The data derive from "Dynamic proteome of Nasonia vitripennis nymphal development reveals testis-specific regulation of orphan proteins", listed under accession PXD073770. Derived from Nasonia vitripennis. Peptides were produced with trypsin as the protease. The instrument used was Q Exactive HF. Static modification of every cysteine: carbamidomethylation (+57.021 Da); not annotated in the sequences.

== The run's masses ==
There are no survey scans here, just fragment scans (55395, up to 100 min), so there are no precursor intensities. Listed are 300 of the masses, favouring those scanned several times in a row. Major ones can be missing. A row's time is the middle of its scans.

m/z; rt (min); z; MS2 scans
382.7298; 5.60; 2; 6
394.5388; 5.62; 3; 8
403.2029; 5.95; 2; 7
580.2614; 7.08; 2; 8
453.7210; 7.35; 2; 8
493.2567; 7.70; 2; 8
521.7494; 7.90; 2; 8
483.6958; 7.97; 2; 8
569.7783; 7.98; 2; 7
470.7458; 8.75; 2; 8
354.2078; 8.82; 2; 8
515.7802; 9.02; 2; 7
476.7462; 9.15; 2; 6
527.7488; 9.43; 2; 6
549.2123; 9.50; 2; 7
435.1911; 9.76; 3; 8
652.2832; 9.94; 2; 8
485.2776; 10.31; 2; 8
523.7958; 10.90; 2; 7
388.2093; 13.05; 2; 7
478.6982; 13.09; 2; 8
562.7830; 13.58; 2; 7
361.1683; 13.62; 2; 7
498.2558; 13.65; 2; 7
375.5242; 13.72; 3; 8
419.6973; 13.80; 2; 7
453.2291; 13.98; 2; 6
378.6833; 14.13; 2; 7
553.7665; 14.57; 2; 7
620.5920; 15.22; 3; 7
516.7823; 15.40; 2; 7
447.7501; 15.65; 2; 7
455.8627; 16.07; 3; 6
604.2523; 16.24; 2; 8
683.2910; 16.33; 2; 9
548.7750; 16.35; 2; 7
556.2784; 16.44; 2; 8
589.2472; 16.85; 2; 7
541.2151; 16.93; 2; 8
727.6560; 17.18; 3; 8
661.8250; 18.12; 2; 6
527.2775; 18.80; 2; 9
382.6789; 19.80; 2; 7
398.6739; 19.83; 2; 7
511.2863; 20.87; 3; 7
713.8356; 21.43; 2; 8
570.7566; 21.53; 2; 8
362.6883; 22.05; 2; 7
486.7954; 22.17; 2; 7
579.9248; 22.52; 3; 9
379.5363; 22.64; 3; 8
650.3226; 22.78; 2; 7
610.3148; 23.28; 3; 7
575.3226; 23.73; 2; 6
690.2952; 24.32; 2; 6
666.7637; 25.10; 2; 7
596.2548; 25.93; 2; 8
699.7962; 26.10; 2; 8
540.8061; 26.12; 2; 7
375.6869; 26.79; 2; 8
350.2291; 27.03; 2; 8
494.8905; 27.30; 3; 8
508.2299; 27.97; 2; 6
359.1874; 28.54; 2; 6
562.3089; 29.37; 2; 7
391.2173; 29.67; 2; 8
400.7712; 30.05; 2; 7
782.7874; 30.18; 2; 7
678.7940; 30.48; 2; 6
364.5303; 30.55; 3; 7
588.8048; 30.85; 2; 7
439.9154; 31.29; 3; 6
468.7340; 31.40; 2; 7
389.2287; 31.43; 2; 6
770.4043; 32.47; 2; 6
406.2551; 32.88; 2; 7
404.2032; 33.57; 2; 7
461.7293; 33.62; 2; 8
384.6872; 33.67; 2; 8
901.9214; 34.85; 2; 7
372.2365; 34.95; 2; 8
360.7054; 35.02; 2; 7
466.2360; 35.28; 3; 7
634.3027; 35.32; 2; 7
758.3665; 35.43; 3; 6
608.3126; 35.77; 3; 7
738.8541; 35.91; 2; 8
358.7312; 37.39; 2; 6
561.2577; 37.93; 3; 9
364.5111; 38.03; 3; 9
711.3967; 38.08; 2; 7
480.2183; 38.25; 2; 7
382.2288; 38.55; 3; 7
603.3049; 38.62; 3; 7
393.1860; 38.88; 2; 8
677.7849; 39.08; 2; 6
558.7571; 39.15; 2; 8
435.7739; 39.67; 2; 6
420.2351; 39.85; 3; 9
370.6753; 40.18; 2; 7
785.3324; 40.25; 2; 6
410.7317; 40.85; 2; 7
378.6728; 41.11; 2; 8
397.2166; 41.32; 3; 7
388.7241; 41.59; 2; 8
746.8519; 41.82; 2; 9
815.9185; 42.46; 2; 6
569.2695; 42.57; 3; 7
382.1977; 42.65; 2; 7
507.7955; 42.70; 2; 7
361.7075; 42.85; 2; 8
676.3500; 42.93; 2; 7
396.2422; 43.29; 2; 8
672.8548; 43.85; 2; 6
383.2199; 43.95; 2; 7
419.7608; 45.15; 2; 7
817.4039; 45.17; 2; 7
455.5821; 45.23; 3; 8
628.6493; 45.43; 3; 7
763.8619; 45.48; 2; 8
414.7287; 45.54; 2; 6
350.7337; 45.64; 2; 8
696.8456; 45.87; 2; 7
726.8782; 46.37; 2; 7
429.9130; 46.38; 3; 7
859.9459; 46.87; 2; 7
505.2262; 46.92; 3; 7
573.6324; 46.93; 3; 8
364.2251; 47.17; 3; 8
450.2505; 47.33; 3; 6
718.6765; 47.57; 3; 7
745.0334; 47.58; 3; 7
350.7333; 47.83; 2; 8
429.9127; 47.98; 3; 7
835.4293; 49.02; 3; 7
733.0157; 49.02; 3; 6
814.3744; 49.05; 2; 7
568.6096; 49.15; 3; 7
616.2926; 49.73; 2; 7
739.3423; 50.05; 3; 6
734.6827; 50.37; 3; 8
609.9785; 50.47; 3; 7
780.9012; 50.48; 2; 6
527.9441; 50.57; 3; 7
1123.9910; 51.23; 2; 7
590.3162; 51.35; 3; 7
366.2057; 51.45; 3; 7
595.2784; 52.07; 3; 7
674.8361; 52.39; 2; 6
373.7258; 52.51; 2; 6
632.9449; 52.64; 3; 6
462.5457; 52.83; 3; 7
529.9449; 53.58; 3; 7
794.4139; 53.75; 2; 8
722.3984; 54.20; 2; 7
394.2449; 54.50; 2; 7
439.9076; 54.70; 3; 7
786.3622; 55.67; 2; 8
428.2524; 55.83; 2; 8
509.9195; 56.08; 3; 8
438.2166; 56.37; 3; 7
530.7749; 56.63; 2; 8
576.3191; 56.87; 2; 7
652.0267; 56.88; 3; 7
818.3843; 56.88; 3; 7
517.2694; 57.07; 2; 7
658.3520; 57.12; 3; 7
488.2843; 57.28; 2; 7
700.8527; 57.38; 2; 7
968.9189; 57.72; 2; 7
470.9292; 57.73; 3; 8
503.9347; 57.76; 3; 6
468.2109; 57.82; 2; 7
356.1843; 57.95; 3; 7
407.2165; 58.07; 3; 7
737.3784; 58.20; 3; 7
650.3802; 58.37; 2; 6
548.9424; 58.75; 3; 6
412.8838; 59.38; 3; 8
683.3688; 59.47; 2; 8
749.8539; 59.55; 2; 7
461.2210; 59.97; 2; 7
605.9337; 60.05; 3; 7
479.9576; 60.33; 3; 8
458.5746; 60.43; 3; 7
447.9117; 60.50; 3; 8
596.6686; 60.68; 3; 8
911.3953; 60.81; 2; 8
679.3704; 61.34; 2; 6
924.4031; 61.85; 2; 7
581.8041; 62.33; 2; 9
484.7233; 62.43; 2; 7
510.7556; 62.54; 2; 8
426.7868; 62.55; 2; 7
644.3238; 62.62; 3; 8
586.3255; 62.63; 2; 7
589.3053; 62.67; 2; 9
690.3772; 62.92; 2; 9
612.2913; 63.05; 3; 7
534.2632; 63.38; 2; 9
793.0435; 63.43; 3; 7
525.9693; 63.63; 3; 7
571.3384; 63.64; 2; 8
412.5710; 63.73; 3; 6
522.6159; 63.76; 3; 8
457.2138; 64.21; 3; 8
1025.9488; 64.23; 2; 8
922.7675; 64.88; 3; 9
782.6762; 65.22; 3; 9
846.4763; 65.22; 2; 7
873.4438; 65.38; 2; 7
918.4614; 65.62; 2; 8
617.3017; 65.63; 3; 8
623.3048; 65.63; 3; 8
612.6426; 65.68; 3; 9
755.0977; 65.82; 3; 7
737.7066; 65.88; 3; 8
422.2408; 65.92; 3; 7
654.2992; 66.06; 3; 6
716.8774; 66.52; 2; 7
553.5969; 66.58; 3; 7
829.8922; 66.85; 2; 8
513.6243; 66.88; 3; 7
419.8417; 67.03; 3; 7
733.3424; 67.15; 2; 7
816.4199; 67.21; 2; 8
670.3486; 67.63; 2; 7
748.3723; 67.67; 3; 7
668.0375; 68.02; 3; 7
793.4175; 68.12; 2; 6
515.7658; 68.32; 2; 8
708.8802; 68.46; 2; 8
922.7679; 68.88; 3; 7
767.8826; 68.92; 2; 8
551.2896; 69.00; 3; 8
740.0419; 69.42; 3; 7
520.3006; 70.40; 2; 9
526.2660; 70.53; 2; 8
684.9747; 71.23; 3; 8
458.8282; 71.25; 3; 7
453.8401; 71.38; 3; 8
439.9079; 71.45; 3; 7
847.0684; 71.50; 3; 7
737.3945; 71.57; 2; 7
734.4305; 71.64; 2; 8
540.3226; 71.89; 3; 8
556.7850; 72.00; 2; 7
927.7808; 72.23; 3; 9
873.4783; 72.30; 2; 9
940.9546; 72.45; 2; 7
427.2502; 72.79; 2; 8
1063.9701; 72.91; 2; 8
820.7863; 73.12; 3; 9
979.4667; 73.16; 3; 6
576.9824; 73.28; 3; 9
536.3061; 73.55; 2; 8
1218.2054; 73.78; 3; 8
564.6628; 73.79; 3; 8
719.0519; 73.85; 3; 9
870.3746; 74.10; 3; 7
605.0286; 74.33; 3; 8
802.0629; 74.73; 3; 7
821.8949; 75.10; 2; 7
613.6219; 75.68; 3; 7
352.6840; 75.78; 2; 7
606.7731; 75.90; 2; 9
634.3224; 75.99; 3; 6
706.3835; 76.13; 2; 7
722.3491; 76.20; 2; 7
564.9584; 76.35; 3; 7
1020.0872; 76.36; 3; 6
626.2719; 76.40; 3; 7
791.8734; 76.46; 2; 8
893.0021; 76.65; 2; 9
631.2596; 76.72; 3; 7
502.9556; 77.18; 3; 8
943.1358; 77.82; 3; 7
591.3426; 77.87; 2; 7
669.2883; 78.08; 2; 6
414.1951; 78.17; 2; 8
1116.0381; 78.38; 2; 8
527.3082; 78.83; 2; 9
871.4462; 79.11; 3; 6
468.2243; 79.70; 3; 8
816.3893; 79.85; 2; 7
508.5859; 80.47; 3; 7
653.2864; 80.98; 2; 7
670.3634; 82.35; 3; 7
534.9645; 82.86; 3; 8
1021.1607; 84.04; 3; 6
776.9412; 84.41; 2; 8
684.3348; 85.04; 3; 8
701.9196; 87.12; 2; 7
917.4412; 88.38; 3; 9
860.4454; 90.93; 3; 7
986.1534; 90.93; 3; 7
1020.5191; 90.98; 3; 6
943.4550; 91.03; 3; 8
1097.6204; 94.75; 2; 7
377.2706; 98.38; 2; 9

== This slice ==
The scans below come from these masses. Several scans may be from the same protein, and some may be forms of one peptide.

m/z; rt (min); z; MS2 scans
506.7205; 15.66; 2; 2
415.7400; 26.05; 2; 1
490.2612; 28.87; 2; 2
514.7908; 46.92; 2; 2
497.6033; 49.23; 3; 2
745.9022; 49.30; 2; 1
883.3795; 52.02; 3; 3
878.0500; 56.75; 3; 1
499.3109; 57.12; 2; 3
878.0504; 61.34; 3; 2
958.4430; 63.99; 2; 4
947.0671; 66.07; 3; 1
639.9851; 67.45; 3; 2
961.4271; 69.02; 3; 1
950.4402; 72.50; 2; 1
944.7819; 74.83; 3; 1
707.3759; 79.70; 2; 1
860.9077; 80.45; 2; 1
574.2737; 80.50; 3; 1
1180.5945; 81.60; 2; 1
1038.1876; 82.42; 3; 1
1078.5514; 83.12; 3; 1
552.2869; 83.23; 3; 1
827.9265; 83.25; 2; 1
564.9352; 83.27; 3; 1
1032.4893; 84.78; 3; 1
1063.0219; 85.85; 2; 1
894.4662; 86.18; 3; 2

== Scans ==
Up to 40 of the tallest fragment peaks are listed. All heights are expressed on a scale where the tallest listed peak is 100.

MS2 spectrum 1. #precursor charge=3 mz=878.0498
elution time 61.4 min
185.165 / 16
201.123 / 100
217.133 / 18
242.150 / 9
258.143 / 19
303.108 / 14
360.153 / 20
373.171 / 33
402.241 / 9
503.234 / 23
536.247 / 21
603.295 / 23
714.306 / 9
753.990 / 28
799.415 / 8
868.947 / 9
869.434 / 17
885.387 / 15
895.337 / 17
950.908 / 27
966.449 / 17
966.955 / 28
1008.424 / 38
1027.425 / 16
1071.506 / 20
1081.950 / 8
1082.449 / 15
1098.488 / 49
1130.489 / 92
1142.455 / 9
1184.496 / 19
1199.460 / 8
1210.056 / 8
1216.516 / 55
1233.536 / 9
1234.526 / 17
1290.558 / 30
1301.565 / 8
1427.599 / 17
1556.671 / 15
Candidates:
- TVGDPFDMNVEHGPQIDEDQM(ox)NK | 99%
Explained peaks: 201.123 = b2 | 1130.489 = y19^2+ | 1216.516 = y21^2+ | 1098.488 = y19-CH4SO^2+ | 1008.424 = y8 | 373.171 = b4 | 1290.558 = y11 | 950.908 = y16^2+ | 536.247 = y4 | 360.153 = int. DPF | 258.143 = b3 | 1427.599 = y12 | 895.337 = y7 | 885.387 = y15^2+ | 1556.671 = y13 | 1082.449 = y18^2+ iso1 | 714.306 = y12^2+ | 1233.536 = y10 | 242.150 = int. QI | 1081.950 = y18^2+

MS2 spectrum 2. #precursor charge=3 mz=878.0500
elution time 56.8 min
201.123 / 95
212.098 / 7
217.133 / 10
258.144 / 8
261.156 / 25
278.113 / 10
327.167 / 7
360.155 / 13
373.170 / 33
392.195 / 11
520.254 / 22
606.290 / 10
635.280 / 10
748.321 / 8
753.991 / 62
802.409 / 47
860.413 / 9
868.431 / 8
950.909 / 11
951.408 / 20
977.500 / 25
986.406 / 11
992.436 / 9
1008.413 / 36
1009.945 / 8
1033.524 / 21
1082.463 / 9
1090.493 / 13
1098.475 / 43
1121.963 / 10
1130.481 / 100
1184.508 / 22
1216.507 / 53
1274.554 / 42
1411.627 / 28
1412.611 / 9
The same precursor as scan 1, but 5 min earlier. A modification may sit on another residue here, which would move the fragments between the two sites. The peaks in common include scan 1's b2, b3, b4, y16^2+, y19^2+ and y21^2+.
Candidates:
- TVGDPFDM(ox)NVEHGPQIDEDQMNK | 99%
Explained peaks: 1130.481 = y19^2+ | 201.123 = b2 | 1216.507 = y21^2+ | 1274.554 = y11 | 1008.413 = y17^2+ | 373.170 = b4 | 1411.627 = y12 | 261.156 = y2 | 520.254 = y4 | 1184.508 = y21-CH4SO^2+ | 951.408 = y16^2+ iso1 | 360.155 = int. DPF | 950.909 = y16^2+ | 392.195 = y3 | 635.280 = y5 | 1121.963 = y19-NH3^2+ | 992.436 = y8 | 258.144 = b3

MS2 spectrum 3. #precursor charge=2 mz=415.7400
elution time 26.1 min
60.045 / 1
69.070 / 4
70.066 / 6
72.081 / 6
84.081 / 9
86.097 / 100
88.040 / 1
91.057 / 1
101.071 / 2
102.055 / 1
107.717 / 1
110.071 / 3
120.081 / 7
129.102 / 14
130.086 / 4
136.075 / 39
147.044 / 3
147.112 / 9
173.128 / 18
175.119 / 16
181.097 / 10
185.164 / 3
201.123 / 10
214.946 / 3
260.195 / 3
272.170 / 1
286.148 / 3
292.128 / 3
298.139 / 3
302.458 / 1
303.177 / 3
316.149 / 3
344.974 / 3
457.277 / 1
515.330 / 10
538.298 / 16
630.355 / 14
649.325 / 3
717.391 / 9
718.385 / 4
Candidates:
- ISDVIQR | 98%
Explained peaks: 86.097 = L/I immonium | 173.128 = a2 | 175.119 = y1 | 630.355 = y5 | 515.330 = y4 | 201.123 = b2 | 717.391 = y6 | 72.081 = V immonium | 298.139 = b3-H2O | 303.177 = y2 | 316.149 = b3 | 286.148 = y2-NH3 | 101.071 = Q immonium | 88.040 = D immonium | 60.045 = S immonium

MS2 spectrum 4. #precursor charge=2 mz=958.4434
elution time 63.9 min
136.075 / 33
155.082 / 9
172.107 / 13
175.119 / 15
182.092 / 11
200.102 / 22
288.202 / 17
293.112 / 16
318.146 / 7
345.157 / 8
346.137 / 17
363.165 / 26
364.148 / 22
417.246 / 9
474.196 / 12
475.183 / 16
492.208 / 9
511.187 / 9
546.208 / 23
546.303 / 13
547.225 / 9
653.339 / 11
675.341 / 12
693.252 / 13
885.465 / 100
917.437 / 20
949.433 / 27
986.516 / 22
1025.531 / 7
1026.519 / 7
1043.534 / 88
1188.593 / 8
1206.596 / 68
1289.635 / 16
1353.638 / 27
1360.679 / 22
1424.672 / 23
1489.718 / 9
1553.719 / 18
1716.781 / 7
Candidates:
- QAYEAM(ox)YGTPLEEELR | 99%
Explained peaks: 885.465 = y7 | 1043.534 = y9 | 1206.596 = y10 | 136.075 = Y immonium | 949.433 = prec-H2O^2+ | 1353.638 = y11 | 363.165 = b3 | 1424.672 = y12 | 1360.679 = y12-CH4SO | 986.516 = y8 | 200.102 = b2 | 364.148 = int. AYE | 1553.719 = y13 | 346.137 = b3-NH3 | 288.202 = y2 | 293.112 = int. YE | 475.183 = b4-NH3 | 1289.635 = y11-CH4SO | 175.119 = y1 | 693.252 = b6-NH3 | 172.107 = a2 | 675.341 = y5 | 474.196 = b4-H2O | 182.092 = b2-H2O | 417.246 = y3 | 1489.718 = y13-CH4SO | 492.208 = b4 | 511.187 = int. YEAM(ox) | 1188.593 = y10-H2O | 345.157 = b3-H2O | 1716.781 = y14 | 1025.531 = y9-H2O | 1026.519 = y9-NH3

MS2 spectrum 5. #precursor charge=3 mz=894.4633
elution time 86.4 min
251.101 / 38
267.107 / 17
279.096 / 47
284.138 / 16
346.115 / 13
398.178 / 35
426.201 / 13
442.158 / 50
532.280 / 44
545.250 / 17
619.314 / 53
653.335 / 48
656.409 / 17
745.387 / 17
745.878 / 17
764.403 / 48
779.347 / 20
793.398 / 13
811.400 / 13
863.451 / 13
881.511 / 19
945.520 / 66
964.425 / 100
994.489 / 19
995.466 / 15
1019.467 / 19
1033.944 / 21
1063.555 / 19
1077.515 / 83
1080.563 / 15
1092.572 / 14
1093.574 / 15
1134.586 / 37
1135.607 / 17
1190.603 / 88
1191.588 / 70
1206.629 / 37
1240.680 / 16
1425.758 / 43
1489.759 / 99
Candidates:
- HEPVGVCGQIIPWNFPILM(ox)AAWK at M+2 | 70%
- HEPVGVCGQIIPWNFPILMAAW(ox)K at M+2 | 20%
Explained peaks, taking the likeliest candidate: 964.425 = b9 | 1489.759 = y12 | 1190.603 = b11 | 1077.515 = b10 | 945.520 = y8 | 619.314 = b6 | 1425.758 = y12-CH4SO | 1206.629 = y10 | 398.178 = int. PWN | 779.347 = b7 | 745.387 = y12^2+ | 545.250 = int. PWNF | 267.107 = b2 | 284.138 = int. PW | 1080.563 = y18^2+ | 1093.574 = y9 iso1 | 1092.572 = y9 | 346.115 = int. CGQ

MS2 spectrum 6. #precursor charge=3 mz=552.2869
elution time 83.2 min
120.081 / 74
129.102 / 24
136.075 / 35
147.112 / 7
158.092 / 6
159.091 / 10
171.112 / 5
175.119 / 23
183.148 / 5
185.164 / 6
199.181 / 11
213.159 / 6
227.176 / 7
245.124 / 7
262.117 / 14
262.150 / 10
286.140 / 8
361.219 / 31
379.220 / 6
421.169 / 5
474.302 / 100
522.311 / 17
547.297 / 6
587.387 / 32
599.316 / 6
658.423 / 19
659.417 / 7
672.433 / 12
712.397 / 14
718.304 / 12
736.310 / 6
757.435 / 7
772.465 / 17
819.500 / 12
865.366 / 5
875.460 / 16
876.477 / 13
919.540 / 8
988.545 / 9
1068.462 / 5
Candidates:
- FGTDESVFNAILVSR | 99%
Explained peaks: 474.302 = y4 | 120.081 = F immonium | 587.387 = y5 | 361.219 = y3 | 175.119 = y1 | 658.423 = y6 | 772.465 = y7 | 262.117 = int. FN | 718.304 = b7-H2O | 199.181 = int. IL-CO | 262.150 = y2 | 919.540 = y8 | 227.176 = int. IL | 245.124 = y2-NH3 | 213.159 = int. LV | 185.164 = int. LV-CO | 158.092 = y1-NH3 | 736.310 = b7 | 421.169 = b4 | 1068.462 = b10 | 865.366 = b8-H2O

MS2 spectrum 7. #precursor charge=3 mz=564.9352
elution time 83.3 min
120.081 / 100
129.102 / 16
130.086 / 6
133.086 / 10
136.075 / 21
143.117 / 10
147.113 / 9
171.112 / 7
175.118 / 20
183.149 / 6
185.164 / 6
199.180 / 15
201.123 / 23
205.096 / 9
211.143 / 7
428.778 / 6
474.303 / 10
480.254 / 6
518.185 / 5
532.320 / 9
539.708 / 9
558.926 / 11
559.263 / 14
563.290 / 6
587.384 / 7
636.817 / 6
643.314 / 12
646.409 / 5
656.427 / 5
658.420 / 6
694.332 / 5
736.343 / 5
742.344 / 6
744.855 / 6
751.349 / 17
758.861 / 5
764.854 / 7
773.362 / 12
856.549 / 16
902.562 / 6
Compared with scan 6, this peptide measures about 37.94 Da heavier. The peaks in common include scan 6's y1, y4, y5 and y6.
Candidates:
- FGTDESVFNAILVSR and a calcium ion in place of two protons (+37.947 Da), position not fixed by the fragments | 90%
Explained peaks: 120.081 = F immonium | 175.118 = y1 | 559.263 = prec-NH3^3+ | 773.362 = y14^2+ | 558.926 = prec-H2O^3+ | 474.303 = y4 | 205.096 = b2 | 587.384 = y5 | 764.854 = y14-NH3^2+ | 636.817 = y11^2+ | 744.855 = y13^2+ | 658.420 = y6 | 694.332 = y12^2+ | 736.343 = y13-NH3^2+

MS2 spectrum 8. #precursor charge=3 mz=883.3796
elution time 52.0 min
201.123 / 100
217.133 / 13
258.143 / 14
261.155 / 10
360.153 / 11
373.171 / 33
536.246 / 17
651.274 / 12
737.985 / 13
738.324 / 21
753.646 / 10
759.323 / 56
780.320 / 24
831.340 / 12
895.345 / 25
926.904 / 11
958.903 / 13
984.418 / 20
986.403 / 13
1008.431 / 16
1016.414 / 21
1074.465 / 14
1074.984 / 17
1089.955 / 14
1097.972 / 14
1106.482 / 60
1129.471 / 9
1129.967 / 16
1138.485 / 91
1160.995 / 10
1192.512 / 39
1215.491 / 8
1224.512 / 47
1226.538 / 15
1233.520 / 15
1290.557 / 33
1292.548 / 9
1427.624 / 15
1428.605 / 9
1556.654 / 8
Against scan 2, this peptide measures about 15.99 Da heavier. Shared peaks include that scan's b2, b3, b4 and y2. Shifted by that mass: that scan's y4 to 536.246, y5 to 651.274, y8 to 1008.431, y11 to 1290.557, y12 to 1427.624.
Candidates:
- TVGDPFDM(ox)NVEHGPQIDEDQM(ox)NK | 99%
Explained peaks: 201.123 = b2 | 1138.485 = y19^2+ | 1106.482 = y19-CH4SO^2+ | 1224.512 = y21^2+ | 1192.512 = y21-CH4SO^2+ | 1290.557 = y11 | 373.171 = b4 | 895.345 = y7 | 780.320 = y6 | 1016.414 = y17^2+ | 984.418 = y17-CH4SO^2+ | 536.246 = y4 | 1129.967 = y19-NH3^2+ | 1008.431 = y8 | 1427.624 = y12 | 1233.520 = y10 | 258.143 = b3 | 1074.465 = b10-H2O | 1089.955 = y18^2+ | 958.903 = y16^2+ | 651.274 = y5 | 831.340 = y7-CH4SO | 360.153 = int. DPF | 926.904 = y16-CH4SO^2+ | 261.155 = y2 | 1129.471 = y19-H2O^2+ | 1215.491 = y21-H2O^2+ | 1556.654 = y13

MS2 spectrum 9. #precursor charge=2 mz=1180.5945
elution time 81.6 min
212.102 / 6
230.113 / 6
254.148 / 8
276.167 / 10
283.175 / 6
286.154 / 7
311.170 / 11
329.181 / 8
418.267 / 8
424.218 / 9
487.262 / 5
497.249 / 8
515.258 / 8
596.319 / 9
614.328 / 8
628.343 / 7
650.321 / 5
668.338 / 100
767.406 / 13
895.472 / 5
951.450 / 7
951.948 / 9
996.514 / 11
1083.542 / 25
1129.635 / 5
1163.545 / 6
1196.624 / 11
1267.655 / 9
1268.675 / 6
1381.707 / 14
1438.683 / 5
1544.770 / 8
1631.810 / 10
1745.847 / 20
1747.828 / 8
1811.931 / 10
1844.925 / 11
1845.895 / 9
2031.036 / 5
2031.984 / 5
Candidates:
- AGTVWVNSYNALSTQVPFGGYK at M+1 | 99%
Explained peaks: 668.338 = y6 | 1083.542 = y10 | 1745.847 = y16 | 1381.707 = y13 | 767.406 = y7 | 1196.624 = y11 | 996.514 = y9 | 311.170 = b4-H2O | 1844.925 = y17 | 1631.810 = y15 | 1267.655 = y12 | 424.218 = y4 | 596.319 = b6-H2O | 614.328 = b6 | 1544.770 = y14 | 515.258 = b5 | 329.181 = b4 | 497.249 = b5-H2O | 286.154 = int. VW | 230.113 = b3 | 212.102 = b3-H2O | 1163.545 = b11 | 895.472 = y8 | 487.262 = a5 | 2031.984 = b20-H2O

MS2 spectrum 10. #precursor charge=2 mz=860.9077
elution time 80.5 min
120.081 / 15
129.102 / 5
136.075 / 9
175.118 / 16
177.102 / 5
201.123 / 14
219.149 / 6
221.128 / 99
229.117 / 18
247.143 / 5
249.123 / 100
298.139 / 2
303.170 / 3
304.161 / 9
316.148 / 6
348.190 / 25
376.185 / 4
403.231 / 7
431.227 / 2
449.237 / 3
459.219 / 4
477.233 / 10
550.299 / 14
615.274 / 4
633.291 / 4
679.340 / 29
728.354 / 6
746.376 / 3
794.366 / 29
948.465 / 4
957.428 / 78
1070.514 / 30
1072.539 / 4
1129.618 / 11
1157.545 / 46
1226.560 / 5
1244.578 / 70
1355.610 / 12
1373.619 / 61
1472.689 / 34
Candidates:
- TFVESSIYDEFVER | 99%
Explained peaks: 249.123 = b2 | 221.128 = a2 | 957.428 = y7 | 1244.578 = y10 | 1373.619 = y11 | 1157.545 = y9 | 1472.689 = y12 | 1070.514 = y8 | 794.366 = y6 | 679.340 = y5 | 348.190 = b3 | 229.117 = int. VE | 175.118 = y1 | 120.081 = F immonium | 201.123 = int. SI | 550.299 = y4 | 1355.610 = y11-H2O | 477.233 = b4 | 304.161 = y2 | 136.075 = Y immonium | 403.231 = y3 | 316.148 = int. VES | 219.149 = int. FV-CO | 247.143 = int. FV | 1226.560 = y10-H2O | 633.291 = b6-H2O | 459.219 = b4-H2O | 376.185 = int. FVE | 746.376 = b7-H2O | 449.237 = a4 | 298.139 = int. VES-H2O

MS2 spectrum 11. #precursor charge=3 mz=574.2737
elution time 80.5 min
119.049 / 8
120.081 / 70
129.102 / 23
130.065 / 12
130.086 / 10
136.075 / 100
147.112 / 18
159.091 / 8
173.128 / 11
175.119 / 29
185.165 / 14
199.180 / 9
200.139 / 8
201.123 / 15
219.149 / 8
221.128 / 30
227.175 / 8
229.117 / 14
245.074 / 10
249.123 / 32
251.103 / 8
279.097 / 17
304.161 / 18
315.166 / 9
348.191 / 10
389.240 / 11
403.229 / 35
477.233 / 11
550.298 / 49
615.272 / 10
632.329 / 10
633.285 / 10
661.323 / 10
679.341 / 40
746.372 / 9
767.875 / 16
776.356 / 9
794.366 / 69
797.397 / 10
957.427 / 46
Same neutral mass as scan 10, at another charge and at about the same time. The peaks in common include that scan's b4, y1, y2, y3, y4, y5, y6 and y7.
Candidates:
- TFVESSIYDEFVER | 99%
Explained peaks: 136.075 = Y immonium | 120.081 = F immonium | 794.366 = y6 | 550.298 = y4 | 957.427 = y7 | 679.341 = y5 | 403.229 = y3 | 249.123 = b2 | 221.128 = a2 | 175.119 = y1 | 304.161 = y2 | 279.097 = int. YD | 201.123 = int. SI | 229.117 = int. VE | 173.128 = int. SI-CO | 477.233 = b4 | 348.191 = b3 | 245.074 = int. DE | 633.285 = b6-H2O | 661.323 = y5-H2O | 746.372 = b7-H2O | 776.356 = y6-H2O | 251.103 = int. YD-CO

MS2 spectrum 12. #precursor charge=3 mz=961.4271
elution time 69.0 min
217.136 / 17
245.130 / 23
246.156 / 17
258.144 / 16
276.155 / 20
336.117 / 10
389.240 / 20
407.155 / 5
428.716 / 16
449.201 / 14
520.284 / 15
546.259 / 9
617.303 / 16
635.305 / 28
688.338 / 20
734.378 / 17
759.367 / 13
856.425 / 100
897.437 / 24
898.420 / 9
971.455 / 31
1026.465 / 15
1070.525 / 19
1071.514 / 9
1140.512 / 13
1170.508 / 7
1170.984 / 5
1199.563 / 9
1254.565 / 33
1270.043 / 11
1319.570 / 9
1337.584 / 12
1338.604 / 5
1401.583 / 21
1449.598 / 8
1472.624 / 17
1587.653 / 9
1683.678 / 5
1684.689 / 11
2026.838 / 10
Candidates:
- LMVSLCCANRDESFEVDPAAAANDAR | 90%
Explained peaks: 856.425 = y9 | 971.455 = y10 | 245.130 = b2 | 688.338 = y7 | 1070.525 = y11 | 246.156 = y2 | 217.136 = a2 | 428.716 = y9^2+ | 617.303 = y6 | 759.367 = y8 | 1270.043 = y23^2+ | 2026.838 = b17 | 1319.570 = y24^2+ | 546.259 = y5 | 1199.563 = y12
Probably co-isolated: LGYDAM(ox)NNEYVDMIEK (2+, m/z 960.92): 276.155 = y2 | 389.240 = y3 | 449.201 = b4 | 635.305 = y5 | 734.378 = y6 | 897.437 = y7 | 1254.565 = y10 | 1587.653 = y13

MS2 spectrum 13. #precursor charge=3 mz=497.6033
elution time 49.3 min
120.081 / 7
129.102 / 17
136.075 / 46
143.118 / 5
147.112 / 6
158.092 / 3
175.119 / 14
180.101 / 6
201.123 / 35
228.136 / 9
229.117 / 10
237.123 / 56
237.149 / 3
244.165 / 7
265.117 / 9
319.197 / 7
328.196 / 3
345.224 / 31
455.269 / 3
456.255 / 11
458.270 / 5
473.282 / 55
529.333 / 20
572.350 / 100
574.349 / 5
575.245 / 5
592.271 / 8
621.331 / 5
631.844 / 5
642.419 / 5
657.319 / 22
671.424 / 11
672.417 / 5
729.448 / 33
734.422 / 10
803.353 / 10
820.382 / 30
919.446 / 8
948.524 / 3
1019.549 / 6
Candidates:
- DIDKANYVVQGLR | 99%
Explained peaks: 572.350 = y5 | 473.282 = y4 | 136.075 = Y immonium | 201.123 = a2 | 345.224 = y3 | 820.382 = b7 | 657.319 = b6 | 175.119 = y1 | 671.424 = y6 | 456.255 = y4-NH3 | 803.353 = b7-NH3 | 229.117 = b2 | 228.136 = int. VQ | 919.446 = b8 | 631.844 = y11^2+ | 158.092 = y1-NH3 | 455.269 = y4-H2O | 948.524 = y8 | 328.196 = y3-NH3

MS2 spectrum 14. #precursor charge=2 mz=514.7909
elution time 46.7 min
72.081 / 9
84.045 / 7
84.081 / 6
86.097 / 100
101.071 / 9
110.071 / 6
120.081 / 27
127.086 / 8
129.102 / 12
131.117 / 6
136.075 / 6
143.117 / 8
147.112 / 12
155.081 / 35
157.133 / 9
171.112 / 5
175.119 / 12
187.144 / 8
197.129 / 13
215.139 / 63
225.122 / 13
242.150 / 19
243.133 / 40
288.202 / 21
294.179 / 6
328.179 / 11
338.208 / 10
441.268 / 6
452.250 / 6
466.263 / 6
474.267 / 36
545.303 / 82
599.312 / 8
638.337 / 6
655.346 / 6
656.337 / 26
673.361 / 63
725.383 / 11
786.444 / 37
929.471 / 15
Candidates:
- ELLQAGELR | 99%
Explained peaks: 86.097 = L/I immonium | 545.303 = y5 | 673.361 = y6 | 215.139 = a2 | 243.133 = b2 | 786.444 = y7 | 474.267 = y4 | 656.337 = y6-NH3 | 288.202 = y2 | 242.150 = int. LQ | 225.122 = b2-H2O | 175.119 = y1 | 328.179 = y6-H2O^2+ | 338.208 = b3-H2O | 101.071 = Q immonium | 84.045 = E-H2O immonium | 655.346 = y6-H2O | 466.263 = b4-H2O

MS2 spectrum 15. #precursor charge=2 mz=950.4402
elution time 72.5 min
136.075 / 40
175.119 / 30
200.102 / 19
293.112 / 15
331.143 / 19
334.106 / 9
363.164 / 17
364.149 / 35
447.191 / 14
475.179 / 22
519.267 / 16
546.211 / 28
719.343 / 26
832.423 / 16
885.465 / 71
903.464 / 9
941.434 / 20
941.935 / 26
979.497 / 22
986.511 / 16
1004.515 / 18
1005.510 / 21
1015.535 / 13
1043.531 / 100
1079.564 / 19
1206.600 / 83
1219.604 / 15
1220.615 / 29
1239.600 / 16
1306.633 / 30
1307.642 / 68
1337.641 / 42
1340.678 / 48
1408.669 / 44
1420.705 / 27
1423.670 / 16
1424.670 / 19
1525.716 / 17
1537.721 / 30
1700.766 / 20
Compared with scan 4, the neutral mass is about 16.01 Da lighter. Shared peaks include scan 4's b2, b3, y1, y7, y8, y9 and y10. Shifted by that mass: scan 4's y11 to 1337.641, y12 to 1408.669, y13 to 1537.721, y14 to 1700.766.
Candidates:
- QAYEAMYGTPLEEELR | 99%
Explained peaks: 1043.531 = y9 | 1206.600 = y10 | 885.465 = y7 | 1408.669 = y12 | 1337.641 = y11 | 136.075 = Y immonium | 364.149 = int. AYE | 1537.721 = y13 | 175.119 = y1 | 546.211 = b5-NH3 | 941.935 = prec-NH3^2+ | 475.179 = b4-NH3 | 1700.766 = y14 | 941.434 = prec-H2O^2+ | 200.102 = b2 | 363.164 = b3 | 986.511 = y8 | 293.112 = int. YE

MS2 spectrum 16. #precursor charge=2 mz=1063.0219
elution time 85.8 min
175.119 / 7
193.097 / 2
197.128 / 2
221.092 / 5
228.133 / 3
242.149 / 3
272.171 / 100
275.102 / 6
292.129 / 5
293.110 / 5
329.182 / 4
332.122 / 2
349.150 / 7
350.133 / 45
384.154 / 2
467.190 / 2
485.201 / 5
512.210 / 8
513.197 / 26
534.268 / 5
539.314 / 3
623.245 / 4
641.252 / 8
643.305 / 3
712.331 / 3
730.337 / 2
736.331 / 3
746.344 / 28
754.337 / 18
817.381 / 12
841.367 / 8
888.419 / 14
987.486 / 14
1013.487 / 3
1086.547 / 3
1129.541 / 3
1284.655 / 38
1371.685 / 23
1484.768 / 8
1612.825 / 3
Candidates:
- (ac)-SYGYQLSPTVVAAPDFDPR | 90%
Explained peaks: 272.171 = y2 | 350.133 = b3 | 1284.655 = y12 | 746.344 = y6 | 513.197 = b4 | 1371.685 = y13 | 754.337 = b6 | 987.486 = y9 | 888.419 = y8 | 817.381 = y7 | 1484.768 = y14 | 641.252 = b5 | 841.367 = b7 | 512.210 = int. YGYQ | 349.150 = int. GYQ | 175.119 = y1 | 275.102 = b2-H2O | 534.268 = y4 | 221.092 = int. YG | 292.129 = int. YQ | 485.201 = a4 | 293.110 = b2 | 329.182 = int. QLS | 623.245 = b5-H2O | 242.149 = int. QL | 1086.547 = y10 | 736.331 = b6-H2O | 539.314 = int. PTVVAA | 1612.825 = y15 | 332.122 = b3-H2O | 193.097 = int. YG-CO | 384.154 = int. YGY

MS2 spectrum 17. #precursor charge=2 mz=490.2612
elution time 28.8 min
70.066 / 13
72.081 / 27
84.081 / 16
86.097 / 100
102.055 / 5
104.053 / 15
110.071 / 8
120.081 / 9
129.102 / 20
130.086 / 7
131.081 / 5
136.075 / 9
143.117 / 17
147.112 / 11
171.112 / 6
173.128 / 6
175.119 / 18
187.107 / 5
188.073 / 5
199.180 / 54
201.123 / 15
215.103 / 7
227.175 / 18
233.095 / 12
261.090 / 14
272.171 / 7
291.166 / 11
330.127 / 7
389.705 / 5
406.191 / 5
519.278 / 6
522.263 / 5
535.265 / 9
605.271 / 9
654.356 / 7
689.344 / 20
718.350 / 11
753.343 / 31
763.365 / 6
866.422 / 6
Candidates:
- ILSM(ox)IDSGK | 99%
Explained peaks: 86.097 = L/I immonium | 199.180 = a2 | 753.343 = y7 | 129.102 = y1-H2O | 689.344 = b6 | 227.175 = b2 | 84.081 = K-NH3 immonium | 201.123 = int. LS | 104.053 = M immonium | 291.166 = y3 | 147.112 = y1 | 130.086 = y1-NH3 | 519.278 = y5 | 866.422 = y8 | 173.128 = int. LS-CO | 187.107 = y2-NH3 | 406.191 = y4

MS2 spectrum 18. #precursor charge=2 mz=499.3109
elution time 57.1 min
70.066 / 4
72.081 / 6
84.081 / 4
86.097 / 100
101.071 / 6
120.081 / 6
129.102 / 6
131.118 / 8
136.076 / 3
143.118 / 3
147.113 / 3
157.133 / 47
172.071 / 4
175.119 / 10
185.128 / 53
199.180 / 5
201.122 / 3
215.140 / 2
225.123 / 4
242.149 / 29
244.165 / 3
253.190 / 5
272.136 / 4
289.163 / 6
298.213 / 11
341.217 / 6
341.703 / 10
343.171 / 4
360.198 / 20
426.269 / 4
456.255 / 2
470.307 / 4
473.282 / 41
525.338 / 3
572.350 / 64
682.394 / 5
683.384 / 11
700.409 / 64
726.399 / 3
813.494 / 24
Candidates:
- ALIQVLANR | 99%
Explained peaks: 86.097 = L/I immonium | 700.409 = y6 | 572.350 = y5 | 185.128 = b2 | 157.133 = a2 | 473.282 = y4 | 242.149 = int. IQ | 813.494 = y7 | 360.198 = y3 | 683.384 = y6-NH3 | 298.213 = b3 | 175.119 = y1 | 341.217 = int. IQV | 289.163 = y2 | 72.081 = V immonium | 101.071 = Q immonium | 426.269 = b4 | 272.136 = y2-NH3 | 343.171 = y3-NH3 | 525.338 = b5 | 456.255 = y4-NH3

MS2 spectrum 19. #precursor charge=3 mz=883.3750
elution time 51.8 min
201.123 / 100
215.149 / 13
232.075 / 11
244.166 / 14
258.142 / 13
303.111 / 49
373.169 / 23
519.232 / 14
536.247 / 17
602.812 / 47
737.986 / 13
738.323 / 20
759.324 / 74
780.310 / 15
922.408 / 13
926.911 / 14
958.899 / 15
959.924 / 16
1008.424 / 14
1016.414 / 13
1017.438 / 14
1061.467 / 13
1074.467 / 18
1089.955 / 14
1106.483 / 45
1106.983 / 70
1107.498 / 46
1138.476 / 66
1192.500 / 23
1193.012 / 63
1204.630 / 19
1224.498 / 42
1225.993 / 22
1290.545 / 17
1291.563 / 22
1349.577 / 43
The same precursor as scan 8 and at about the same time. Recurring here: scan 8's y6, y8, y11, y16^2+, y17^2+, y18^2+, y19^2+ and y21^2+.
Candidates:
- TVGDPFDM(ox)NVEHGPQIDEDQM(ox)NK | 90%
Explained peaks: 201.123 = b2 | 1106.983 = y19-CH4SO^2+ iso1 | 1138.476 = y19^2+ | 1106.483 = y19-CH4SO^2+ | 1224.498 = y21^2+ | 373.169 = b4 | 1192.500 = y21-CH4SO^2+ | 1074.467 = b10-H2O | 536.247 = y4 | 1290.545 = y11 | 780.310 = y6 | 958.899 = y16^2+ | 1008.424 = y8 | 1089.955 = y18^2+ | 258.142 = b3 | 1016.414 = y17^2+

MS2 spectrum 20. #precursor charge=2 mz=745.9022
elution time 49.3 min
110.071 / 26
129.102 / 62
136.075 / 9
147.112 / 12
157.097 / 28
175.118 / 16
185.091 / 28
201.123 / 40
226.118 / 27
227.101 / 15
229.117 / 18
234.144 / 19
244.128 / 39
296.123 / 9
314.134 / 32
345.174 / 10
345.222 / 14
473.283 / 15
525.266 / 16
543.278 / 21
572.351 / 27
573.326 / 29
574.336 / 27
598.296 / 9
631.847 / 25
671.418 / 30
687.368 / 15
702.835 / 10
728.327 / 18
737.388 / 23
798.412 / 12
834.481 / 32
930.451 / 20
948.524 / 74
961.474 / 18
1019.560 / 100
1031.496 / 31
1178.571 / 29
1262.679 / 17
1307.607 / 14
Same neutral mass as scan 13, at another charge and at about the same time. The peaks in common include scan 13's b2, y1, y3, y4, y5, y6, y8 and y11^2+.
Candidates:
- DIDKANYVVQGLR | 99%
Explained peaks: 1019.560 = y9 | 948.524 = y8 | 201.123 = a2 | 244.128 = int. DK | 834.481 = y7 | 671.418 = y6 | 574.336 = y10^2+ | 572.351 = y5 | 631.847 = y11^2+ | 737.388 = prec-NH3^2+ | 543.278 = b5 | 229.117 = b2 | 1262.679 = y11 | 175.118 = y1 | 525.266 = b5-H2O | 473.283 = y4 | 345.222 = y3 | 136.075 = Y immonium
Probably co-isolated: SPEFTNENPLESK (2+, m/z 746.35): 147.112 = y1 | 185.091 = b2 | 234.144 = y2 | 314.134 = b3 | 573.326 = y5 | 687.368 = y6 | 930.451 = y8 | 1031.496 = y9 | 1178.571 = y10 | 1307.607 = y11

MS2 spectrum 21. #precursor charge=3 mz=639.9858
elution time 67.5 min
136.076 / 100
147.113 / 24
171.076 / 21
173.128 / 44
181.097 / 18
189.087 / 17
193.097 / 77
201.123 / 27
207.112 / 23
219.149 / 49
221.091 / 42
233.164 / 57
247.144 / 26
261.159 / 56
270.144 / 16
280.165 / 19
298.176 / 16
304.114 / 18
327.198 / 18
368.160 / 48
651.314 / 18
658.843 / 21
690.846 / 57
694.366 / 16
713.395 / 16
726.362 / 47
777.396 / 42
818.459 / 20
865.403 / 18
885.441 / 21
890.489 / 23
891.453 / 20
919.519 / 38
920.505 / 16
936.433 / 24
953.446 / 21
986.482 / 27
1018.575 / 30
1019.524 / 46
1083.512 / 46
Candidates:
- GYFVAPTVFADVKDNM(ox)K | 99%
Explained peaks: 136.076 = Y immonium | 193.097 = a2 | 690.846 = y12^2+ | 368.160 = b3 | 726.362 = y13^2+ | 1083.512 = y9 | 221.091 = b2 | 147.113 = y1 | 936.433 = y8 | 658.843 = y12-CH4SO^2+ | 280.165 = int. PTV-H2O | 651.314 = y5 | 865.403 = y7 | 270.144 = int. APT | 694.366 = y13-CH4SO^2+ | 298.176 = int. PTV

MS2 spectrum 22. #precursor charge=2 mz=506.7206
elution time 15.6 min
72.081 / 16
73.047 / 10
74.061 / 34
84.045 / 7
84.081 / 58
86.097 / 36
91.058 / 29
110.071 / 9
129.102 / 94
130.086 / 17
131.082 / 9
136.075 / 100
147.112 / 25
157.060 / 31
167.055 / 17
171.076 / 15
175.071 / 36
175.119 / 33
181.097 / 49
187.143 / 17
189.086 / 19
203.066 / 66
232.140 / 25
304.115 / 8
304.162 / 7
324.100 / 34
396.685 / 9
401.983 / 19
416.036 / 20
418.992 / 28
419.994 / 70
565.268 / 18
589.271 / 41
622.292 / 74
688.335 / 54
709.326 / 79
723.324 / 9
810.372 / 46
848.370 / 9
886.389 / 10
Candidates:
- SDTSGNFER | 99%
Explained peaks: 709.326 = y6 | 622.292 = y5 | 203.066 = b2 | 810.372 = y7 | 175.071 = a2 | 74.061 = T immonium | 175.119 = y1 | 565.268 = y4 | 396.685 = y7-H2O^2+ | 304.115 = b3 | 84.045 = E-H2O immonium | 304.162 = y2

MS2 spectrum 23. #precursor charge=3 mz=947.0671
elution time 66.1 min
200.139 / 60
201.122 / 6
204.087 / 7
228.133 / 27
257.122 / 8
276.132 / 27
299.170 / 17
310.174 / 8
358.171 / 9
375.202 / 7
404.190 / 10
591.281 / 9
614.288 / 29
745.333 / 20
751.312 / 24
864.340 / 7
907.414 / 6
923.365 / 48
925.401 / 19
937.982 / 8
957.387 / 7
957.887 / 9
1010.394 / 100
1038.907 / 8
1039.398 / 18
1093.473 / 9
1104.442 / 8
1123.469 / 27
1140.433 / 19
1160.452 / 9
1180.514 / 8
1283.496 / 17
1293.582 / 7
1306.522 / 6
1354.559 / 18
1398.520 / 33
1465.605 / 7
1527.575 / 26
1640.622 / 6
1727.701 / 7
Candidates:
- QVFQQMYGESLEDCISGDCSGHYK at M+1 | 99%
Explained peaks: 1010.394 = y9 | 200.139 = a2 | 923.365 = y8 | 1398.520 = y12 | 614.288 = b5-NH3 | 228.133 = b2 | 276.132 = int. FQ | 1123.469 = y10 | 1527.575 = y13 | 751.312 = y6 | 745.333 = b6-NH3 | 925.401 = b7 | 1283.496 = y11 | 404.190 = int. FQQ | 358.171 = b3-NH3 | 957.887 = y17^2+ iso1 | 591.281 = y5 | 1093.473 = b9-H2O | 1038.907 = y18^2+ | 1104.442 = y19^2+ | 1180.514 = b10-H2O | 310.174 = y2 | 257.122 = int. QQ | 1727.701 = y15 | 375.202 = b3 | 957.387 = y17^2+ | 864.340 = y15^2+ | 1293.582 = b11-H2O | 201.122 = int. SL | 907.414 = b7-H2O

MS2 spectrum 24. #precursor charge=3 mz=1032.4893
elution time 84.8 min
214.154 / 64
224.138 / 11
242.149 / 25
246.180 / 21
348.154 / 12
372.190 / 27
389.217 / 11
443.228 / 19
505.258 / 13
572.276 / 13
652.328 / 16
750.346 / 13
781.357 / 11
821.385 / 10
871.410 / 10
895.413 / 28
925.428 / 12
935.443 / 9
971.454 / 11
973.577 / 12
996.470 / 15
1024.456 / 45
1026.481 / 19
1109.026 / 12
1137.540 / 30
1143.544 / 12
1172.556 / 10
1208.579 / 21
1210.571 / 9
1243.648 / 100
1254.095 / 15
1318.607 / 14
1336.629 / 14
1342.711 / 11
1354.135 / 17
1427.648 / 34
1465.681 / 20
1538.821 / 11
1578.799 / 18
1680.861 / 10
Candidates:
- QIFAEYQNITGHDIEQAIENEFSGDVK | 99%
Explained peaks: 214.154 = a2 | 1024.456 = y9 | 1427.648 = y25^2+ | 1137.540 = y10 | 895.413 = y8 | 372.190 = b3-NH3 | 242.149 = b2 | 1208.579 = b10 | 246.180 = y2 | 1465.681 = y13 | 1026.481 = prec-H2O^3+ | 443.228 = b4-NH3 | 1354.135 = y24^2+ | 652.328 = y6 | 1254.095 = y22^2+ | 1336.629 = y12 | 1318.607 = y23^2+ | 505.258 = y5 | 572.276 = b5-NH3 | 750.346 = b13-H2O^2+ | 348.154 = int. FAE | 389.217 = b3 | 971.454 = b17-NH3^2+ | 224.138 = b2-H2O | 1172.556 = y21^2+ | 871.410 = b15-H2O^2+ | 935.443 = b16-H2O^2+

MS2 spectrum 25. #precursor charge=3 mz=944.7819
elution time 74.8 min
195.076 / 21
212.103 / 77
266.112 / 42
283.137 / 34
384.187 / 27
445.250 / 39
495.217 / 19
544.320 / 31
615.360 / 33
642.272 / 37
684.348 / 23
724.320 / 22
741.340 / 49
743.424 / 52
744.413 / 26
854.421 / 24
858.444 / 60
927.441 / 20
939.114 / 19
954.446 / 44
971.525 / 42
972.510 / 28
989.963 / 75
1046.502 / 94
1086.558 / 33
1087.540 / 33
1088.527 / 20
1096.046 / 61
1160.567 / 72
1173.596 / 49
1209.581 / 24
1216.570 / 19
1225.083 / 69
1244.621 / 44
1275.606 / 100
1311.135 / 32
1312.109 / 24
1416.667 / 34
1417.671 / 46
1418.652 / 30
Candidates:
- NPATEEVIANVQQGDASDIDQAVQAAR + a sodium ion in place of a proton (+21.982 Da) (site open) | 90%
Explained peaks: 1275.606 = y24^2+ | 1046.502 = y20^2+ | 212.103 = b2 | 989.963 = y19^2+ | 1160.567 = y22^2+ | 1225.083 = y23^2+ | 1096.046 = y21^2+ | 858.444 = y8 | 743.424 = y7 | 741.340 = b7 | 1173.596 = y11 | 954.446 = y18^2+ | 1244.621 = y12 | 971.525 = y9 | 266.112 = b3-NH3 | 445.250 = y4 | 642.272 = b6 | 283.137 = b3 | 1416.667 = prec^2+ | 1086.558 = y10 | 615.360 = y6 | 1087.540 = y21-NH3^2+ | 1311.135 = y25^2+ | 544.320 = y5 | 384.187 = b4 | 854.421 = b8 | 724.320 = b7-NH3 | 195.076 = b2-NH3 | 1216.570 = y23-NH3^2+ | 939.114 = prec-NH3^3+ | 495.217 = b5-H2O

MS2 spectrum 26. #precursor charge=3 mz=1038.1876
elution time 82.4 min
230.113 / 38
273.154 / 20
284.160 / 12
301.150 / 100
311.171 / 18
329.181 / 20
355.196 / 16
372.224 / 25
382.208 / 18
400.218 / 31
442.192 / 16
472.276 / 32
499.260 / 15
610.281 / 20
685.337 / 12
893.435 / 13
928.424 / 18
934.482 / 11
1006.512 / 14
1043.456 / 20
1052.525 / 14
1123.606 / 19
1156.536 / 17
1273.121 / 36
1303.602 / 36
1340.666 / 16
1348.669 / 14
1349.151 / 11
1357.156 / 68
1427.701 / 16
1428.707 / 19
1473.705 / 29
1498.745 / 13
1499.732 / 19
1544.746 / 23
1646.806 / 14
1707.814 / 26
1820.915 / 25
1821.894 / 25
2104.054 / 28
Candidates:
- ASAAVPAPETNPSVLYAGIFIDNEWHQSK | 99%
Explained peaks: 301.150 = b4 | 1357.156 = y24^2+ | 230.113 = b3 | 1273.121 = y22^2+ | 1303.602 = y10 | 400.218 = b5 | 1473.705 = y12 | 2104.054 = y18 | 1707.814 = y14 | 372.224 = a5 | 1544.746 = y13 | 329.181 = int. SAAV | 273.154 = a4 | 1043.456 = y8 | 610.281 = int. PAPETN | 928.424 = y7 | 382.208 = b5-H2O | 1156.536 = y9 | 442.192 = int. PETN | 499.260 = y4 | 1052.525 = y18^2+ | 284.160 = int. PSV | 685.337 = y5

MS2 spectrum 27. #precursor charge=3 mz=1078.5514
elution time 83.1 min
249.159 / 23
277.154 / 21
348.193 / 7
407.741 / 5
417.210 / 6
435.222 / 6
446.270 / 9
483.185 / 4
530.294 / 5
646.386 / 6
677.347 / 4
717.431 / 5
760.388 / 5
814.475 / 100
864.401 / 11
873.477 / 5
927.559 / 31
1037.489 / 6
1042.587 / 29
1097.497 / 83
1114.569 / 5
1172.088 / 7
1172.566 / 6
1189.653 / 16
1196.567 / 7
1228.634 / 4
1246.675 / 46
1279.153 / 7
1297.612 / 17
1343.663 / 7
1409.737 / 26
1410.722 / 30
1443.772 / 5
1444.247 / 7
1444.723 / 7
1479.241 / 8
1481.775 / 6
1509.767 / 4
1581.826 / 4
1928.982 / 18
Candidates:
- YLASLETLDNGKPYSTAYGFDLPASIGTLR | 99%
Explained peaks: 814.475 = y8 | 1246.675 = y12 | 927.559 = y9 | 1042.587 = y10 | 1409.737 = y13 | 249.159 = a2 | 277.154 = b2 | 1928.982 = y18 | 1189.653 = y11 | 446.270 = y4 | 1479.241 = y28^2+ | 1279.153 = y24^2+ | 1343.663 = y25^2+ | 348.193 = b3 | 1172.088 = y22^2+ | 417.210 = b4-H2O | 435.222 = b4 | 646.386 = y6 | 760.388 = b7-H2O | 1114.569 = y21^2+ | 717.431 = y7 | 530.294 = b5-H2O | 873.477 = b8-H2O | 407.741 = y8^2+ | 1581.826 = y15 | 677.347 = b6 | 1228.634 = y23^2+ | 483.185 = int. YGFD
Probably co-isolated: MKETAEAYLGM(ox)TVTNAVITVPAYFNDSQR (3+, m/z 1079.52): 1037.489 = b9 | 1097.497 = y9 | 1196.567 = y10 | 1297.612 = y11 | 1509.767 = y13

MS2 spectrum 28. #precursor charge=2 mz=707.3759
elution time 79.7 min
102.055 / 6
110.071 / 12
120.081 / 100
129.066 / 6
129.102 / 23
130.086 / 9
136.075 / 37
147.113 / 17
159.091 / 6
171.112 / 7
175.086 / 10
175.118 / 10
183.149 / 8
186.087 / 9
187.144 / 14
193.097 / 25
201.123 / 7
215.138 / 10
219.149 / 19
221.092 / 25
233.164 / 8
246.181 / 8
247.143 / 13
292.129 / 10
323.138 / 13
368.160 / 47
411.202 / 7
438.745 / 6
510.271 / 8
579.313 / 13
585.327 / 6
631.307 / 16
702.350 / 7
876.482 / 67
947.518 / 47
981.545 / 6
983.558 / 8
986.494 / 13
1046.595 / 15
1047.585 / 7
Compared with scan 21, the neutral mass is about 504.20 Da lighter. Recurring here: that scan's b2, b3 and y1. Moved by the same mass, divided by the ion's charge: scan 21's y9 to 579.313 (y5 here), y12^2+ to 438.745 (y8^2+ here).
Candidates:
- GYFVAPTVFADVK | 99%
Explained peaks: 120.081 = F immonium | 876.482 = y8 | 368.160 = b3 | 947.518 = y9 | 136.075 = Y immonium | 221.092 = b2 | 193.097 = a2 | 129.102 = y1-H2O | 219.149 = int. FV-CO | 147.113 = y1 | 631.307 = int. PTVFAD | 1046.595 = y10 | 247.143 = int. FV | 579.313 = y5 | 130.086 = y1-NH3 | 246.181 = y2 | 201.123 = int. TV | 171.112 = int. VA | 438.745 = y8^2+

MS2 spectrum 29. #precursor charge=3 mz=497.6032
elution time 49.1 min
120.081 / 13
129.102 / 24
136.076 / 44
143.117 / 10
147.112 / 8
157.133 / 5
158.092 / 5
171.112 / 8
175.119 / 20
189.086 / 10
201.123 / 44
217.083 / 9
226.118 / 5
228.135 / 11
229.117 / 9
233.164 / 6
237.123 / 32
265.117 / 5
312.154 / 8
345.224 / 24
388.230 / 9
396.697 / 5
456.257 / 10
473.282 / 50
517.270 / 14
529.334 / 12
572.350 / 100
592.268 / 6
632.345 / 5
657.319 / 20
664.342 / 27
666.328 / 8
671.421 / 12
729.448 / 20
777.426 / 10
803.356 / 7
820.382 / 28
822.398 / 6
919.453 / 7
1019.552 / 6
Same precursor as scan 13 and at about the same time. Recurring here: that scan's b6, b7, b8, y1, y3, y4, y5 and y6.
Candidates:
- DIDKANYVVQGLR | 99%
Explained peaks: 572.350 = y5 | 473.282 = y4 | 136.076 = Y immonium | 201.123 = a2 | 820.382 = b7 | 345.224 = y3 | 175.119 = y1 | 657.319 = b6 | 671.421 = y6 | 228.135 = int. VQ | 456.257 = y4-NH3 | 143.117 = int. GL-CO | 229.117 = b2 | 171.112 = int. GL | 803.356 = b7-NH3 | 919.453 = b8 | 158.092 = y1-NH3

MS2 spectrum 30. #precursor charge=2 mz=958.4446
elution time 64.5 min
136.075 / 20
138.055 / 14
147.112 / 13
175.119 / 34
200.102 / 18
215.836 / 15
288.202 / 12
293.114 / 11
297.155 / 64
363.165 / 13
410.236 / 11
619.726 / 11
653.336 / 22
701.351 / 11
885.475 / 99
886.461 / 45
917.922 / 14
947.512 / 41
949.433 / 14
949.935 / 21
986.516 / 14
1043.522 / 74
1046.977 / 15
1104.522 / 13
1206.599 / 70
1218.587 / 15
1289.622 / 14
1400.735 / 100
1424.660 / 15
The same precursor as scan 4. The peaks in common include scan 4's b3, y1, y2, y7, y8, y9, y10 and y12.
Candidates:
- QAYEAM(ox)YGTPLEEELR | 99%
Explained peaks: 885.475 = y7 | 1043.522 = y9 | 1206.599 = y10 | 175.119 = y1 | 949.935 = prec-NH3^2+ | 136.075 = Y immonium | 200.102 = b2 | 1424.660 = y12 | 986.516 = y8 | 949.433 = prec-H2O^2+ | 363.165 = b3 | 288.202 = y2 | 293.114 = int. YE

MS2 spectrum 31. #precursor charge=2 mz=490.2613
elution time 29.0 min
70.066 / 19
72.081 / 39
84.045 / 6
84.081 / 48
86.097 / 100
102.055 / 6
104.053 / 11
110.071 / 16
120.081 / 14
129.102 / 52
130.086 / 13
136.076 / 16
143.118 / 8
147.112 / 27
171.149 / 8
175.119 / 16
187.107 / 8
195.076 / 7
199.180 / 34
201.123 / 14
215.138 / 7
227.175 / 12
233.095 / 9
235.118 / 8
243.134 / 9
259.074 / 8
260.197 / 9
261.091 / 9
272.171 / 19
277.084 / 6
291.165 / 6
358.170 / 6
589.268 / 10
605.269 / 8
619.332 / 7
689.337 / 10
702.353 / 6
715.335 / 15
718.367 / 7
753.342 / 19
Same precursor as scan 17 and at about the same time. Shared peaks include that scan's b2, y1, y3 and y7.
Candidates:
- ILSM(ox)IDSGK | 90%
Explained peaks: 86.097 = L/I immonium | 129.102 = y1-H2O | 84.081 = K-NH3 immonium | 199.180 = a2 | 147.112 = y1 | 753.342 = y7 | 130.086 = y1-NH3 | 227.175 = b2 | 104.053 = M immonium | 187.107 = y2-NH3 | 291.165 = y3

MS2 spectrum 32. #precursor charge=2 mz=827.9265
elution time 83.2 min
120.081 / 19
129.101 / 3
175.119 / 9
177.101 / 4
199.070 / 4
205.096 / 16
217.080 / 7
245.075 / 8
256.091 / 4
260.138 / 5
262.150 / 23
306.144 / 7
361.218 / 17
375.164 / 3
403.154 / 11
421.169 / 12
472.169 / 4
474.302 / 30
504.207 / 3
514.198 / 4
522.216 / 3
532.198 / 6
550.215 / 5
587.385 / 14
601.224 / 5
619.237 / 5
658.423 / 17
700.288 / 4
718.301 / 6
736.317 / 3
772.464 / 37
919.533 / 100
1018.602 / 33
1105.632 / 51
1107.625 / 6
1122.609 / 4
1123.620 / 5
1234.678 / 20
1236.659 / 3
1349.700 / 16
Same neutral mass as scan 6, in a different charge state and at about the same time. The peaks in common include scan 6's y1, y2, y3, y4, y5, y6, y7 and y8.
Candidates:
- FGTDESVFNAILVSR | 99%
Explained peaks: 919.533 = y8 | 1105.632 = y10 | 772.464 = y7 | 1018.602 = y9 | 474.302 = y4 | 262.150 = y2 | 1234.678 = y11 | 120.081 = F immonium | 361.218 = y3 | 658.423 = y6 | 1349.700 = y12 | 205.096 = b2 | 587.385 = y5 | 421.169 = b4 | 175.119 = y1 | 245.075 = int. DE | 306.144 = b3 | 217.080 = int. TD | 718.301 = b7-H2O | 532.198 = b5-H2O | 550.215 = b5 | 619.237 = b6-H2O | 199.070 = int. TD-H2O | 177.101 = a2 | 736.317 = b7 | 522.216 = a5

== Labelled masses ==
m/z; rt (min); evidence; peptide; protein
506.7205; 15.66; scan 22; SDTSGNFER; Annexin (A0A7M7QZF3)
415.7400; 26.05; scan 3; ISDVIQR; Aldehyde dehydrogenase domain-containing protein (A0A7M7Q608)
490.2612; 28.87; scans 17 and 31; ILSM(ox)IDSGK; Aldehyde dehydrogenase domain-containing protein (A0A7M7Q608)
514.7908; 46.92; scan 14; ELLQAGELR; Annexin (A0A7M7QZF3)
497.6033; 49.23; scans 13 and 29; DIDKANYVVQGLR; Aldehyde dehydrogenase domain-containing protein (A0A7M7Q608)
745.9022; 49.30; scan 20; DIDKANYVVQGLR; Aldehyde dehydrogenase domain-containing protein (A0A7M7Q608)
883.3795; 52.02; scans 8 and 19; TVGDPFDM(ox)NVEHGPQIDEDQM(ox)NK; Aldehyde dehydrogenase domain-containing protein (A0A7M7Q608)
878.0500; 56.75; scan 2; TVGDPFDM(ox)NVEHGPQIDEDQMNK; Aldehyde dehydrogenase domain-containing protein (A0A7M7Q608)
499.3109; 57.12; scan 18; ALIQVLANR; Annexin (A0A7M7QZF3)
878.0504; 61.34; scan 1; TVGDPFDMNVEHGPQIDEDQM(ox)NK; Aldehyde dehydrogenase domain-containing protein (A0A7M7Q608)
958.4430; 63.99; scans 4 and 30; QAYEAM(ox)YGTPLEEELR; Annexin (A0A7M7QZF3)
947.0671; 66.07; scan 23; QVFQQMYGESLEDCISGDCSGHYK at M+1; Annexin (A0A7M7QZF3)
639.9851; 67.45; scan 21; GYFVAPTVFADVKDNM(ox)K; Aldehyde dehydrogenase domain-containing protein (A0A7M7Q608)
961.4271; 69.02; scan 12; LMVSLCCANRDESFEVDPAAAANDAR; Annexin (A0A7M7QZF3)
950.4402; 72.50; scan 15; QAYEAMYGTPLEEELR; Annexin (A0A7M7QZF3)
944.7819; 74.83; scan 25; NPATEEVIANVQQGDASDIDQAVQAAR with a sodium ion in place of a proton (+21.982 Da); the site is not settled; Aldehyde dehydrogenase domain-containing protein (A0A7M7Q608)
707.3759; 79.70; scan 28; GYFVAPTVFADVK; Aldehyde dehydrogenase domain-containing protein (A0A7M7Q608)
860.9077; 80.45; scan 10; TFVESSIYDEFVER; Aldehyde dehydrogenase domain-containing protein (A0A7M7Q608)
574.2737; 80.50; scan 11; TFVESSIYDEFVER; Aldehyde dehydrogenase domain-containing protein (A0A7M7Q608)
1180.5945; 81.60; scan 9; AGTVWVNSYNALSTQVPFGGYK at M+1; Aldehyde dehydrogenase domain-containing protein (A0A7M7Q608)
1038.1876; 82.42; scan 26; ASAAVPAPETNPSVLYAGIFIDNEWHQSK; Aldehyde dehydrogenase domain-containing protein (A0A7M7Q608)
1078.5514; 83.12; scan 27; YLASLETLDNGKPYSTAYGFDLPASIGTLR; Aldehyde dehydrogenase domain-containing protein (A0A7M7Q608)
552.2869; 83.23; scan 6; FGTDESVFNAILVSR; Annexin (A0A7M7QZF3)
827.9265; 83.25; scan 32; FGTDESVFNAILVSR; Annexin (A0A7M7QZF3)
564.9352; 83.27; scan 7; FGTDESVFNAILVSR and a calcium ion in place of two protons (+37.947 Da), position not fixed by the fragments; Annexin (A0A7M7QZF3)
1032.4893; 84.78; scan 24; QIFAEYQNITGHDIEQAIENEFSGDVK; Annexin (A0A7M7QZF3)
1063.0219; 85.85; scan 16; (ac)-SYGYQLSPTVVAAPDFDPR; a variant or close relative of Annexin (A0A7M7QZF3)
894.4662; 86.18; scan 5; HEPVGVCGQIIPWNFPILM(ox)AAWK at M+2 (site uncertain); Aldehyde dehydrogenase domain-containing protein (A0A7M7Q608)

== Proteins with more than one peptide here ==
- Scans 1, 2, 3, 5, 8, 9, 10, 11, 13, 17, 19, 20, 21, 25, 26, 27, 28, 29 and 31: 12 peptides of Aldehyde dehydrogenase domain-containing protein (A0A7M7Q608). These scans cover residues 16-44, 53-79, 113-142, 168-190, 319-332, 341-372, 389-405, 424-430 and 446-480 of its 511 residues.
- Scans 4, 6, 7, 12, 14, 15, 16, 18, 22, 23, 24, 30 and 32: 9 peptides of Annexin (A0A7M7QZF3) or of its close relatives.